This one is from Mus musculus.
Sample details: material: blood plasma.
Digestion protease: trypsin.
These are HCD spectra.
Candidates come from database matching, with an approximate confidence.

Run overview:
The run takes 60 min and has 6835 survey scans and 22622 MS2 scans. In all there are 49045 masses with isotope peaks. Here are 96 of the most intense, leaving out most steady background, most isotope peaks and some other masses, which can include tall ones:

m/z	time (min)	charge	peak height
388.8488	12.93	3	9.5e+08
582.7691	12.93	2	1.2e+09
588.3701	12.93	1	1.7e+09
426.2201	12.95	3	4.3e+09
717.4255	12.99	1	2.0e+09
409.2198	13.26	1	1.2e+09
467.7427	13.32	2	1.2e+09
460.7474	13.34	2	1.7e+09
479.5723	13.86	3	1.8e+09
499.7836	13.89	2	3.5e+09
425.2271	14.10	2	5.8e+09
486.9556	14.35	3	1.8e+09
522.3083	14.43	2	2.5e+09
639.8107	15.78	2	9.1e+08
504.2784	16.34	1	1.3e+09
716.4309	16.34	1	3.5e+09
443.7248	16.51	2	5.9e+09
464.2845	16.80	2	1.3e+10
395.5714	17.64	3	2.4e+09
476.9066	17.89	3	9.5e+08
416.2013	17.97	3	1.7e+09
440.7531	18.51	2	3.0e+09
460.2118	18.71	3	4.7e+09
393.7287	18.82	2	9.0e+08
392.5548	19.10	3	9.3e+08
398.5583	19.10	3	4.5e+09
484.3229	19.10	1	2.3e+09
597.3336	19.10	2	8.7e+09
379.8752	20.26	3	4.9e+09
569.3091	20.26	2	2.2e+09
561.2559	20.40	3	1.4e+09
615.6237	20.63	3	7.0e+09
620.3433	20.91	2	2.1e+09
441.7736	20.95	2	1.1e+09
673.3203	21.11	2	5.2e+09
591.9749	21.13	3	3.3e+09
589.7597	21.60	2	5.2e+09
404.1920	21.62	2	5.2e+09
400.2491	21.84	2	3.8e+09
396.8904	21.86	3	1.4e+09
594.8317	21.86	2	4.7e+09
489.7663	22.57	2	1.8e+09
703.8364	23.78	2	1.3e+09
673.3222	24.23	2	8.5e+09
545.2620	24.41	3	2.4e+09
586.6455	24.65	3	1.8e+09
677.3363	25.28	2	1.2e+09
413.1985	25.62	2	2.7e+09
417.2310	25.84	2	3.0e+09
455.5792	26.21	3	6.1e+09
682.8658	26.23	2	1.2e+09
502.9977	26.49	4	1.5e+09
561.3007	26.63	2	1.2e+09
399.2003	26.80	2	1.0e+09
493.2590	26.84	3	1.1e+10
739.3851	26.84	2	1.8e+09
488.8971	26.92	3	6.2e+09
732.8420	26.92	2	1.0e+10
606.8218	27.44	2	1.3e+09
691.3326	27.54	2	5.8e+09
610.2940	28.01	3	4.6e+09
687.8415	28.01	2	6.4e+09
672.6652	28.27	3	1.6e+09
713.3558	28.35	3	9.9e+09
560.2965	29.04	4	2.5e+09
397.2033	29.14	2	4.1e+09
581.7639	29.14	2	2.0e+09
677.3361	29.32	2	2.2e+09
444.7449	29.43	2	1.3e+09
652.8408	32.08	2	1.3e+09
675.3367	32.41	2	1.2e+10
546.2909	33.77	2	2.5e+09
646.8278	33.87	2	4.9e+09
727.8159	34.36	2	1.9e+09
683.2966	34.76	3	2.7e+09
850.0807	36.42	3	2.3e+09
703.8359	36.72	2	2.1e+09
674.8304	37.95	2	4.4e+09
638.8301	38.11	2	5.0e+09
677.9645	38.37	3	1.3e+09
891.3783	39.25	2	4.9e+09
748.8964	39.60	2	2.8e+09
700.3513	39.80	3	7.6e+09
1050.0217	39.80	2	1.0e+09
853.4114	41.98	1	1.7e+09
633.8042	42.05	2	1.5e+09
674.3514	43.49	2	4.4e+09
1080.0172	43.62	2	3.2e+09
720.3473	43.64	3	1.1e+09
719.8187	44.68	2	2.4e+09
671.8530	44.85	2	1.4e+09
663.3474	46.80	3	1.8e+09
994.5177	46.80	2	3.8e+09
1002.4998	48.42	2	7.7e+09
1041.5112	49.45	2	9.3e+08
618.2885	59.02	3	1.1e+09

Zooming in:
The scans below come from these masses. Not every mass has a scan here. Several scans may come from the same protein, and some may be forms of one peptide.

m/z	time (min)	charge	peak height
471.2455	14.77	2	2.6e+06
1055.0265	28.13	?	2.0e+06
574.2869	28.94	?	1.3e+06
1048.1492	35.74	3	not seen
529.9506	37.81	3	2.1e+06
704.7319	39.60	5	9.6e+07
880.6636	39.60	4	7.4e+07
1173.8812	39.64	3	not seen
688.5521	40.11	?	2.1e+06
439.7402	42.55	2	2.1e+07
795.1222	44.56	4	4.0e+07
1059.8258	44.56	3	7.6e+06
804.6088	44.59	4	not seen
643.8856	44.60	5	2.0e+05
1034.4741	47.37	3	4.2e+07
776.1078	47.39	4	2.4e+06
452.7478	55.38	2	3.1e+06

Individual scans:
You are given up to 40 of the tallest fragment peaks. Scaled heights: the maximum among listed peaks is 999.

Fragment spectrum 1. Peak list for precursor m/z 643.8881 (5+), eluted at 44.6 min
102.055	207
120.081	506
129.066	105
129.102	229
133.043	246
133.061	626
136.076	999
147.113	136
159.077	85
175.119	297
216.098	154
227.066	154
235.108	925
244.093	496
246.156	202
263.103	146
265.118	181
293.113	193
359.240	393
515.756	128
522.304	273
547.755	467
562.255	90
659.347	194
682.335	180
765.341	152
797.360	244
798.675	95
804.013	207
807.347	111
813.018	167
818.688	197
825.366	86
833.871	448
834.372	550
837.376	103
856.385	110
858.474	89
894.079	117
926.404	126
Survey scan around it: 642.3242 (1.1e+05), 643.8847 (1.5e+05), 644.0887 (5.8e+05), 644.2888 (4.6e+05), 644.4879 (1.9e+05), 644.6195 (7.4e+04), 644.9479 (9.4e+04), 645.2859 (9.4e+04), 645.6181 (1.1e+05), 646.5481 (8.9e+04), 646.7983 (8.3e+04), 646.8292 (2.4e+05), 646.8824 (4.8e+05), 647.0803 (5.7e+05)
Putative peptide: DQYELLC[Carbamidomethyl]LDNTRKPVDQYEDC[Carbamidomethyl]YLAR with a calcium ion in place of two protons (+37.947 Da) (unlocalised) 0.90
Source protein: Serotransferrin (Tf, Q921I1)
Fragment assignments: 102.055 E immonium | 133.043 C(cam) immonium | 136.076 Y immonium | 175.119 y1 | 216.098 a2 | 227.066 b2-NH3 | 244.093 b2 | 246.156 y2 | 359.240 y3 | 522.304 y4 | 682.335 y5 | 765.341 y18+++ | 797.360 y6 | 818.688 y19+++ | 856.385 y20+++ | 894.079 y21+++ | 926.404 y7

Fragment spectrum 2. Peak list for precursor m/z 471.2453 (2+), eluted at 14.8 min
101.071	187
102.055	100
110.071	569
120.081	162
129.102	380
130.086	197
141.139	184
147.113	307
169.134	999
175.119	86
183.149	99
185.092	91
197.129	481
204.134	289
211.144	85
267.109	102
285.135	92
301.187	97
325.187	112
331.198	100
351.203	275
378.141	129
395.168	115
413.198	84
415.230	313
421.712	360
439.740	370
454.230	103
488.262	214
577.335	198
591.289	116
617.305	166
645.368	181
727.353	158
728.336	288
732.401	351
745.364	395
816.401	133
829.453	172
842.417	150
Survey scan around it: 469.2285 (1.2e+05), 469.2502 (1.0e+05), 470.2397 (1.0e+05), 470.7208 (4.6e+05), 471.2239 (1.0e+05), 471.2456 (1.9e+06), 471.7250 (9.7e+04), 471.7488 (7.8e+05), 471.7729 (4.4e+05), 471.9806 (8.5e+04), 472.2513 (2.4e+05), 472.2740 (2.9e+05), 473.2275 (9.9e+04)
Putative peptide: [Delta:H(2)C(2)]-VAQEHFGK 0.30; alternatively another sequence or form 0.70
Source protein: Serotransferrin (Tf, Q921I1) (or a close relative), if the peptide is right
Fragment assignments: 101.071 Q immonium | 102.055 E immonium | 110.071 H immonium | 120.081 F immonium | 129.102 y1-H2O | 130.086 y1-NH3 | 147.113 y1 | 169.134 a2 | 197.129 b2 | 204.134 y2 | 267.109 internal-EH | 285.135 internal-HF | 325.187 b3 | 351.203 y3 | 395.168 internal-QEH | 454.230 b4 | 488.262 y4 | 591.289 b5 | 617.305 y5 | 727.353 y6-H2O | 728.336 y6-NH3 | 745.364 y6 | 816.401 y7

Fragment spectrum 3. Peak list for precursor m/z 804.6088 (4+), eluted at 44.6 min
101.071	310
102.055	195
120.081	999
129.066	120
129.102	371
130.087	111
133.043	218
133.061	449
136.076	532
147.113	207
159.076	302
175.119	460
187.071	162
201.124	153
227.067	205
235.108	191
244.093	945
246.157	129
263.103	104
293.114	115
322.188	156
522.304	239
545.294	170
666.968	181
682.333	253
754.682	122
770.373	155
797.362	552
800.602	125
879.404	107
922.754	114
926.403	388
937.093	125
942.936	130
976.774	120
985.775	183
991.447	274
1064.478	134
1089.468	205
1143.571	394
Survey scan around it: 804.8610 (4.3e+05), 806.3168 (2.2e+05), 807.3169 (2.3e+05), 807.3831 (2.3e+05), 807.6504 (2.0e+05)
Putative peptide: DQYELLC[Carbamidomethyl]LDNTRKPVDQYEDC[Carbamidomethyl]YLAR and a calcium ion in place of two protons (+37.947 Da), position not fixed by the fragments 0.40; alternatively another sequence or form 0.60
Source protein: Serotransferrin (Tf, Q921I1), if the peptide is right
Fragment assignments: 101.071 Q immonium | 102.055 E immonium | 133.043 C(cam) immonium | 136.076 Y immonium | 175.119 y1 | 227.067 b2-NH3 | 244.093 b2 | 246.157 y2 | 293.114 internal-YE | 522.304 y4 | 666.968 b16+++ | 682.333 y5 | 797.362 y6 | 926.403 y7 | 937.093 y22+++ | 991.447 y23+++ | 1089.468 y8

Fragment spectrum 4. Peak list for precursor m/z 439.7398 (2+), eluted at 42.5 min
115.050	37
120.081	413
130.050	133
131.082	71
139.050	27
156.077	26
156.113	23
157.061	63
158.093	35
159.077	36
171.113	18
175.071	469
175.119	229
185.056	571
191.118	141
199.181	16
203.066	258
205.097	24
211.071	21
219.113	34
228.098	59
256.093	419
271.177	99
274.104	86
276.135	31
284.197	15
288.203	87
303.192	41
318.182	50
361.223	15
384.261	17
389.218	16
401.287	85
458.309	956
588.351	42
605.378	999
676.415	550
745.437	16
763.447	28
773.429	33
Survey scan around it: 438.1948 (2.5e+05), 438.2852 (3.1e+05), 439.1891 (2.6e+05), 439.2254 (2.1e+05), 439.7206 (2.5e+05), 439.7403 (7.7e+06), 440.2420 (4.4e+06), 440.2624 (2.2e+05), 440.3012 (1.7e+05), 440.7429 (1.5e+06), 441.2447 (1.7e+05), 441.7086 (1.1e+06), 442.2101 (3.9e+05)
Putative peptide: DSAFGLLR 0.99
Source protein: Serotransferrin (Tf, Q921I1)
Fragment assignments: 120.081 F immonium | 131.082 internal-SA-CO | 158.093 y1-NH3 | 159.077 internal-SA | 171.113 internal-GL | 175.071 a2 | 175.119 y1 | 185.056 b2-H2O | 191.118 internal-AF-CO | 203.066 b2 | 205.097 internal-FG | 219.113 internal-AF | 256.093 b3-H2O | 271.177 y2-NH3 | 274.104 b3 | 276.135 internal-AFG | 284.197 internal-GLL | 288.203 y2 | 303.192 y5++ | 318.182 internal-FGL | 384.261 y3-NH3 | 389.218 internal-AFGL | 401.287 y3 | 458.309 y4 | 588.351 y5-NH3 | 605.378 y5 | 676.415 y6 | 745.437 y7-H2O | 763.447 y7

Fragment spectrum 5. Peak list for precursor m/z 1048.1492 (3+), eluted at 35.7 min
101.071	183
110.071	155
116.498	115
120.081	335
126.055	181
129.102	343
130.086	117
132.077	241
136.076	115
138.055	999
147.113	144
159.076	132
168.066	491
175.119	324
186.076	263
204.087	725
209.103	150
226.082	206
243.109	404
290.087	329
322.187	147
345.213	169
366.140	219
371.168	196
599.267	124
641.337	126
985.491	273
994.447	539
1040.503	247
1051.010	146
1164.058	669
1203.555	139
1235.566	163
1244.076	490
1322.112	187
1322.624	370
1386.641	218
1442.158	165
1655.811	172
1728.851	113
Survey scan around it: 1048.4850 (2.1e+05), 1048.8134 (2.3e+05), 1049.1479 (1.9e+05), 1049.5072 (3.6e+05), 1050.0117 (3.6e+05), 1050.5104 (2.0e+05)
Putative peptide: NQQEGVC[Carbamidomethyl]PEGSIDNSPVKW[Dioxidation]C[Carbamidomethyl]ALSHLER 0.40; alternatively another sequence or form 0.60
Source protein: Serotransferrin (Tf, Q921I1), if the peptide is right
Fragment assignments: 101.071 Q immonium | 110.071 H immonium | 175.119 y1 | 226.082 b2-NH3 | 243.109 b2 | 371.168 b3 | 599.267 internal-PEGSID | 641.337 y5 | 985.491 y8 | 1051.010 y18++ | 1164.058 y20++ | 1203.555 y9 | 1235.566 y21-NH3++ | 1244.076 y21++ | 1322.112 y23++ | 1322.624 y23++ iso1 | 1386.641 y24++ | 1442.158 y25-NH3++ | 1728.851 y14

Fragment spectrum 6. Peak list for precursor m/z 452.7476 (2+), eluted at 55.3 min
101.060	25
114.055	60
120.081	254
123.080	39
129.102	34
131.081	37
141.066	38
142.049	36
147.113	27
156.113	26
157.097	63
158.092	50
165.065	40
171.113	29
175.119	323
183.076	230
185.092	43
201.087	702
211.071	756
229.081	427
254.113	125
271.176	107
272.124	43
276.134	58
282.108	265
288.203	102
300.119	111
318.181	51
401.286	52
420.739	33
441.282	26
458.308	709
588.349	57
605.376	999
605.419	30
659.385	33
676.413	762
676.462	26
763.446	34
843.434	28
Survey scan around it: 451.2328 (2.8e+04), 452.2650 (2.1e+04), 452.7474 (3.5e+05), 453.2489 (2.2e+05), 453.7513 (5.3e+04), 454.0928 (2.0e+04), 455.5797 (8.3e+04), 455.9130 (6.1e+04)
Compared with scan 4, the neutral mass is about 26.02 Da heavier. Shared peaks include scan 4's y1, y2, y3, y4, y5, y6 and y7. Moved by the same mass: that scan's b2 to 229.081, b3 to 300.119.
Putative peptide: [Delta:H(2)C(2)]-DSAFGLLR 0.90
Source protein: Serotransferrin (Tf, Q921I1)
Fragment assignments: 114.055 a1 | 120.081 F immonium | 142.049 b1 | 158.092 y1-NH3 | 171.113 internal-GL | 175.119 y1 | 201.087 a2 | 211.071 b2-H2O | 229.081 b2 | 271.176 y2-NH3 | 272.124 a3 | 276.134 internal-AFG | 282.108 b3-H2O | 288.203 y2 | 300.119 b3 | 318.181 internal-FGL | 401.286 y3 | 441.282 y4-NH3 | 458.308 y4 | 588.349 y5-NH3 | 605.376 y5 | 659.385 y6-NH3 | 676.413 y6 | 763.446 y7

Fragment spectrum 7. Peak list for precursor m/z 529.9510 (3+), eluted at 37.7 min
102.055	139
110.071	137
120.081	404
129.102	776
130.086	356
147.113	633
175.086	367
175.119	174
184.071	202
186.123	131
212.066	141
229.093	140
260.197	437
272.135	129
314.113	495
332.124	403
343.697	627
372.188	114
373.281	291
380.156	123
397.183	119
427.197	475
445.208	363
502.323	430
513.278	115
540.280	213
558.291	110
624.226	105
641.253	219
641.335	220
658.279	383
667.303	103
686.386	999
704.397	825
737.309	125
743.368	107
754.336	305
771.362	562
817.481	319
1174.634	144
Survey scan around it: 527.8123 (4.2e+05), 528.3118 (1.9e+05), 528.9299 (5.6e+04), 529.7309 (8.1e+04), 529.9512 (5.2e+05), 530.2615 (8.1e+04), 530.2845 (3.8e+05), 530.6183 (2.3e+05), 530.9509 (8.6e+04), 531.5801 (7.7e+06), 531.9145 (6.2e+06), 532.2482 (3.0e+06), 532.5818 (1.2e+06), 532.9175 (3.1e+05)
Putative peptide: NNGKEDLIW[Oxidation]EILK 0.90
Source protein: Serotransferrin (Tf, Q921I1)
Fragment assignments: 102.055 E immonium | 129.102 y1-H2O | 130.086 y1-NH3 | 147.113 y1 | 186.123 internal-GK | 212.066 b2-NH3 | 229.093 b2 | 260.197 y2 | 314.113 internal-W[Oxidation]E-H2O | 332.124 internal-W[Oxidation]E | 343.697 y5-H2O++ | 373.281 y3 | 397.183 b4-NH3 | 427.197 internal-IW[Oxidation]E-H2O | 445.208 internal-IW[Oxidation]E | 502.323 y4 | 558.291 internal-LIW[Oxidation]E | 641.253 b6-NH3 | 658.279 b6 | 686.386 y5-H2O | 704.397 y5 | 743.368 a7 | 754.336 b7-NH3 | 771.362 b7 | 817.481 y6 | 1174.634 y9

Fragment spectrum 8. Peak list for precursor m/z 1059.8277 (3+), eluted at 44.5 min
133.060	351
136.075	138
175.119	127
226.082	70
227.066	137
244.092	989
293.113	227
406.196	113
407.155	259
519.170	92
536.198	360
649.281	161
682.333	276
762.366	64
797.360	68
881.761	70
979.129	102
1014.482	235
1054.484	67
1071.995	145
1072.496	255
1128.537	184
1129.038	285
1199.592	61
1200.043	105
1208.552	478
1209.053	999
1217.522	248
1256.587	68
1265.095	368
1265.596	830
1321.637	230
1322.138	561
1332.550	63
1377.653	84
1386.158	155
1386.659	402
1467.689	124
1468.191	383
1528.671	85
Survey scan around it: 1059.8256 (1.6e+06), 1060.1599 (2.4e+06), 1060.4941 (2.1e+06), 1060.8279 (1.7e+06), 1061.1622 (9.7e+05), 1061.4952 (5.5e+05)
Against scan 1, the neutral mass is about 37.94 Da lighter. The peaks in common include scan 1's b2, y1, y5 and y6.
Putative peptide: DQYELLC[Carbamidomethyl]LDNTRKPVDQYEDC[Carbamidomethyl]YLAR 0.99
Source protein: Serotransferrin (Tf, Q921I1)
Fragment assignments: 136.075 Y immonium | 175.119 y1 | 226.082 b2-H2O | 227.066 b2-NH3 | 244.092 b2 | 293.113 internal-YE | 406.196 internal-YEL | 407.155 b3 | 519.170 b4-NH3 | 536.198 b4 | 649.281 b5 | 682.333 y5 | 762.366 b6 | 797.360 y6 | 1014.482 y16++ | 1071.995 y17++ | 1072.496 y17++ iso1 | 1128.537 y18++ | 1129.038 y18++ iso1 | 1200.043 y19-NH3++ | 1208.552 y19++ | 1209.053 y19++ iso1 | 1217.522 y9 | 1256.587 y20-NH3++ | 1265.095 y20++ | 1265.596 y20++ iso1 | 1321.637 y21++ | 1322.138 y21++ iso1 | 1332.550 y10 | 1377.653 y22-NH3++ | 1386.158 y22++ | 1386.659 y22++ iso1 | 1467.689 y23++ | 1468.191 y23++ iso1 | 1528.671 y12

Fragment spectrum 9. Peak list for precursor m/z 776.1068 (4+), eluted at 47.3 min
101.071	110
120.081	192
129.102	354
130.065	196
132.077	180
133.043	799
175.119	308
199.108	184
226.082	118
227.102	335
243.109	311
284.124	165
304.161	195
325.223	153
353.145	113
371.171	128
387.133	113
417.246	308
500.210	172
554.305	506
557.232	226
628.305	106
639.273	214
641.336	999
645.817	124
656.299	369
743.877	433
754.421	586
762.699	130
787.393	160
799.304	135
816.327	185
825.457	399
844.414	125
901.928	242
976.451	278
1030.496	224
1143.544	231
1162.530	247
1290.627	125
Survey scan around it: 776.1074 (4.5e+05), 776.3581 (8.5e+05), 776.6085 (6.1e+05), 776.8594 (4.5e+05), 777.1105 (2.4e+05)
Putative peptide: NQQEGVC[Carbamidomethyl]PEGSIDNSPVKWC[Trioxidation]ALSHLER 0.90
Source protein: Serotransferrin (Tf, Q921I1)
Fragment assignments: 101.071 Q immonium | 133.043 C(cam) immonium | 175.119 y1 | 199.108 internal-PE-CO | 226.082 b2-NH3 | 227.102 internal-PE | 243.109 b2 | 284.124 internal-PEG | 304.161 y2 | 325.223 internal-PVK | 371.171 b3 | 387.133 internal-C[Carbamidomethyl]PE | 417.246 y3 | 500.210 b4 | 554.305 y4 | 557.232 b5 | 628.305 a6 | 639.273 b6-NH3 | 641.336 y5 | 645.817 y10++ | 656.299 b6 | 743.877 y12++ | 754.421 y6 | 762.699 y20+++ | 787.393 y13++ | 799.304 b7-NH3 | 816.327 b7 | 825.457 y7 | 844.414 y14++ | 901.928 y15++ | 976.451 y8 | 1030.496 y18++ | 1143.544 y20++ | 1162.530 y9 | 1290.627 y10

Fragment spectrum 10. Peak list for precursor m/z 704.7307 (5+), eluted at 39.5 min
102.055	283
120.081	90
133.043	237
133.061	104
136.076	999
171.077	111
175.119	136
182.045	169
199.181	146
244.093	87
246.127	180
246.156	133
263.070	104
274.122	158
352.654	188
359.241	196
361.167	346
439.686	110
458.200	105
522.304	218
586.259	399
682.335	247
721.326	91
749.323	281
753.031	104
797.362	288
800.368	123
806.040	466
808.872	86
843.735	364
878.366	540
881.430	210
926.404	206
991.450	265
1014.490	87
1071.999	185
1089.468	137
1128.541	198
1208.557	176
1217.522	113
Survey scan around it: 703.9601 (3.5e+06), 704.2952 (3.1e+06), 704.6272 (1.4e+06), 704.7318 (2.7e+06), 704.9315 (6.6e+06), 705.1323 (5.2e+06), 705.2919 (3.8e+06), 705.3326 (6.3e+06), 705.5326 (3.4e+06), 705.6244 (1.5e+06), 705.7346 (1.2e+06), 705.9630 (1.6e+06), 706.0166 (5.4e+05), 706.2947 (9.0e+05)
Against scan 8, the neutral mass is about 342.16 Da heavier. Recurring here: that scan's y1, y5, y6, y9, y16++, y17++, y18++ and y19++. Shifted by that mass: that scan's b2 to 586.259 (b5 here), b3 to 749.323 (b6 here), b4 to 878.366 (b7 here), b5 to 991.450 (b8 here).
Putative peptide: ADRDQYELLC[Carbamidomethyl]LDNTRKPVDQYEDC[Carbamidomethyl]YLAR 0.99
Source protein: Serotransferrin (Tf, Q921I1)
Fragment assignments: 102.055 E immonium | 133.043 C(cam) immonium | 136.076 Y immonium | 175.119 y1 | 244.093 internal-DQ | 246.127 internal-LC[Carbamidomethyl]-CO | 246.156 y2 | 274.122 internal-LC[Carbamidomethyl] | 359.241 y3 | 439.686 b7++ | 458.200 b4 | 522.304 y4 | 586.259 b5 | 682.335 y5 | 721.326 a6 | 749.323 b6 | 797.362 y6 | 806.040 y19+++ | 843.735 y20+++ | 878.366 b7 | 881.430 y21+++ | 926.404 y7 | 991.450 b8 | 1014.490 y16++ | 1071.999 y17++ | 1089.468 y8 | 1128.541 y18++ | 1208.557 y19++ | 1217.522 y9

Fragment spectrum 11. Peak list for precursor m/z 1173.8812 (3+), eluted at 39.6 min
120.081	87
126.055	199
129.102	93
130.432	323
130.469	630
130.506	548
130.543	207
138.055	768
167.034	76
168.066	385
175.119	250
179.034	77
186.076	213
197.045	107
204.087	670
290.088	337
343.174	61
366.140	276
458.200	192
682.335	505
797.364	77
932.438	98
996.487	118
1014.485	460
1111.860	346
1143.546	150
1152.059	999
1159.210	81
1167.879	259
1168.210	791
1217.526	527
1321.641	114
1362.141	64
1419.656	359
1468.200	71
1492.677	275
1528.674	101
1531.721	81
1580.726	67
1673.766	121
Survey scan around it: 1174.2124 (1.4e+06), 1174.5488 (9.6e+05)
The same neutral mass as scan 10, at another charge and at about the same time. Shared peaks include scan 10's b4, y1, y5, y6, y9 and y16++.
Putative peptide: ADRDQYELLC[Carbamidomethyl]LDNTRKPVDQYEDC[Carbamidomethyl]YLAR 0.90
Source protein: Serotransferrin (Tf, Q921I1)
Fragment assignments: 175.119 y1 | 343.174 b3 | 458.200 b4 | 682.335 y5 | 797.364 y6 | 932.438 b15++ | 996.487 b16++ | 1014.485 y16++ | 1111.860 y26+++ | 1143.546 b19-NH3++ | 1152.059 b19++ | 1167.879 precursor-H2O+++ | 1168.210 precursor-NH3+++ | 1217.526 y9 | 1321.641 y21++ | 1362.141 b22++ | 1419.656 b23++ | 1492.677 b12 | 1528.674 y12 | 1531.721 y24++ | 1580.726 y25-NH3++

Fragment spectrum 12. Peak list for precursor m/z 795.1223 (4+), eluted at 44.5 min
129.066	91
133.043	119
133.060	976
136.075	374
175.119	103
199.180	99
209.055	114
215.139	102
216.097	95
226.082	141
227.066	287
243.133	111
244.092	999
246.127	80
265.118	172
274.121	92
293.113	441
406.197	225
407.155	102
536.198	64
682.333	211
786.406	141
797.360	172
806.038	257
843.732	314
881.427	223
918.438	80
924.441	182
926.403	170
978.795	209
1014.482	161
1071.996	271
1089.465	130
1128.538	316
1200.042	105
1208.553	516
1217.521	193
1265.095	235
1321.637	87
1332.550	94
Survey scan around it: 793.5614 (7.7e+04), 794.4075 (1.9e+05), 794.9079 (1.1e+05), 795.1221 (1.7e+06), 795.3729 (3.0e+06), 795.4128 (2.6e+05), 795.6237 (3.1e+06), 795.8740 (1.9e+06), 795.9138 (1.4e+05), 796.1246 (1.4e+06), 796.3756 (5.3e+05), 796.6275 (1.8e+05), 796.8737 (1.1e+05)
The same neutral mass as scan 8, in a different charge state and at about the same time. Shared peaks include scan 8's y9, y10, y16++, y17++, y18++, y19++, y20++ and y21++.
Putative peptide: DQYELLC[Carbamidomethyl]LDNTRKPVDQYEDC[Carbamidomethyl]YLAR 0.99
Source protein: Serotransferrin (Tf, Q921I1)
Fragment assignments: 133.043 C(cam) immonium | 136.075 Y immonium | 175.119 y1 | 215.139 internal-EL-CO | 216.097 a2 | 226.082 b2-H2O | 227.066 b2-NH3 | 243.133 internal-EL | 244.092 b2 | 246.127 internal-LC[Carbamidomethyl]-CO | 265.118 internal-YE-CO | 274.121 internal-LC[Carbamidomethyl] | 293.113 internal-YE | 406.197 internal-YEL | 407.155 b3 | 536.198 b4 | 682.333 y5 | 797.360 y6 | 806.038 y19+++ | 843.732 y20+++ | 881.427 y21+++ | 924.441 y22+++ | 926.403 y7 | 978.795 y23+++ | 1014.482 y16++ | 1071.996 y17++ | 1089.465 y8 | 1128.538 y18++ | 1200.042 y19-NH3++ | 1208.553 y19++ | 1217.521 y9 | 1265.095 y20++ | 1321.637 y21++ | 1332.550 y10

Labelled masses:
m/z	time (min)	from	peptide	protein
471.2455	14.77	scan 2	[Delta:H(2)C(2)]-VAQEHFGK (only a guess)	Tf (or a close relative), if the peptide is right
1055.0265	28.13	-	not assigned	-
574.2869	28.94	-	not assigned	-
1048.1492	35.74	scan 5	NQQEGVC[Carbamidomethyl]PEGSIDNSPVKW[Dioxidation]C[Carbamidomethyl]ALSHLER (only a guess)	Tf, if the peptide is right
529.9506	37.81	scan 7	NNGKEDLIW[Oxidation]EILK	Tf
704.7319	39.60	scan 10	ADRDQYELLC[Carbamidomethyl]LDNTRKPVDQYEDC[Carbamidomethyl]YLAR	Tf
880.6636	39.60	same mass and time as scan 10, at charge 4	ADRDQYELLC[Carbamidomethyl]LDNTRKPVDQYEDC[Carbamidomethyl]YLAR	Tf
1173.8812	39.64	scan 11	ADRDQYELLC[Carbamidomethyl]LDNTRKPVDQYEDC[Carbamidomethyl]YLAR	Tf
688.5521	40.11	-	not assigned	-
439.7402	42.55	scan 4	DSAFGLLR	Tf
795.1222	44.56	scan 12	DQYELLC[Carbamidomethyl]LDNTRKPVDQYEDC[Carbamidomethyl]YLAR	Tf
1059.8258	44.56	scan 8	DQYELLC[Carbamidomethyl]LDNTRKPVDQYEDC[Carbamidomethyl]YLAR	Tf
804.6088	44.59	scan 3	DQYELLC[Carbamidomethyl]LDNTRKPVDQYEDC[Carbamidomethyl]YLAR, carrying a calcium ion in place of two protons (+37.947 Da) at an undetermined site (only a guess)	Tf, if the peptide is right
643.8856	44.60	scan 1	DQYELLC[Carbamidomethyl]LDNTRKPVDQYEDC[Carbamidomethyl]YLAR + a calcium ion in place of two protons (+37.947 Da) (site open)	Tf
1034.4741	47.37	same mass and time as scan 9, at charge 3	NQQEGVC[Carbamidomethyl]PEGSIDNSPVKWC[Trioxidation]ALSHLER	Tf
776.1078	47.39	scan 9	NQQEGVC[Carbamidomethyl]PEGSIDNSPVKWC[Trioxidation]ALSHLER	Tf
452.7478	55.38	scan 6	[Delta:H(2)C(2)]-DSAFGLLR	Tf

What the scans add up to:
- Scans 1, 4, 6, 7, 8, 9, 10, 11 and 12: 5 peptides of Serotransferrin (Tf, Q921I1). These scans cover residues 237-264, 275-287, 316-323 and 344-370 of its 697 residues. Scans 2, 3 and 5 may belong here too.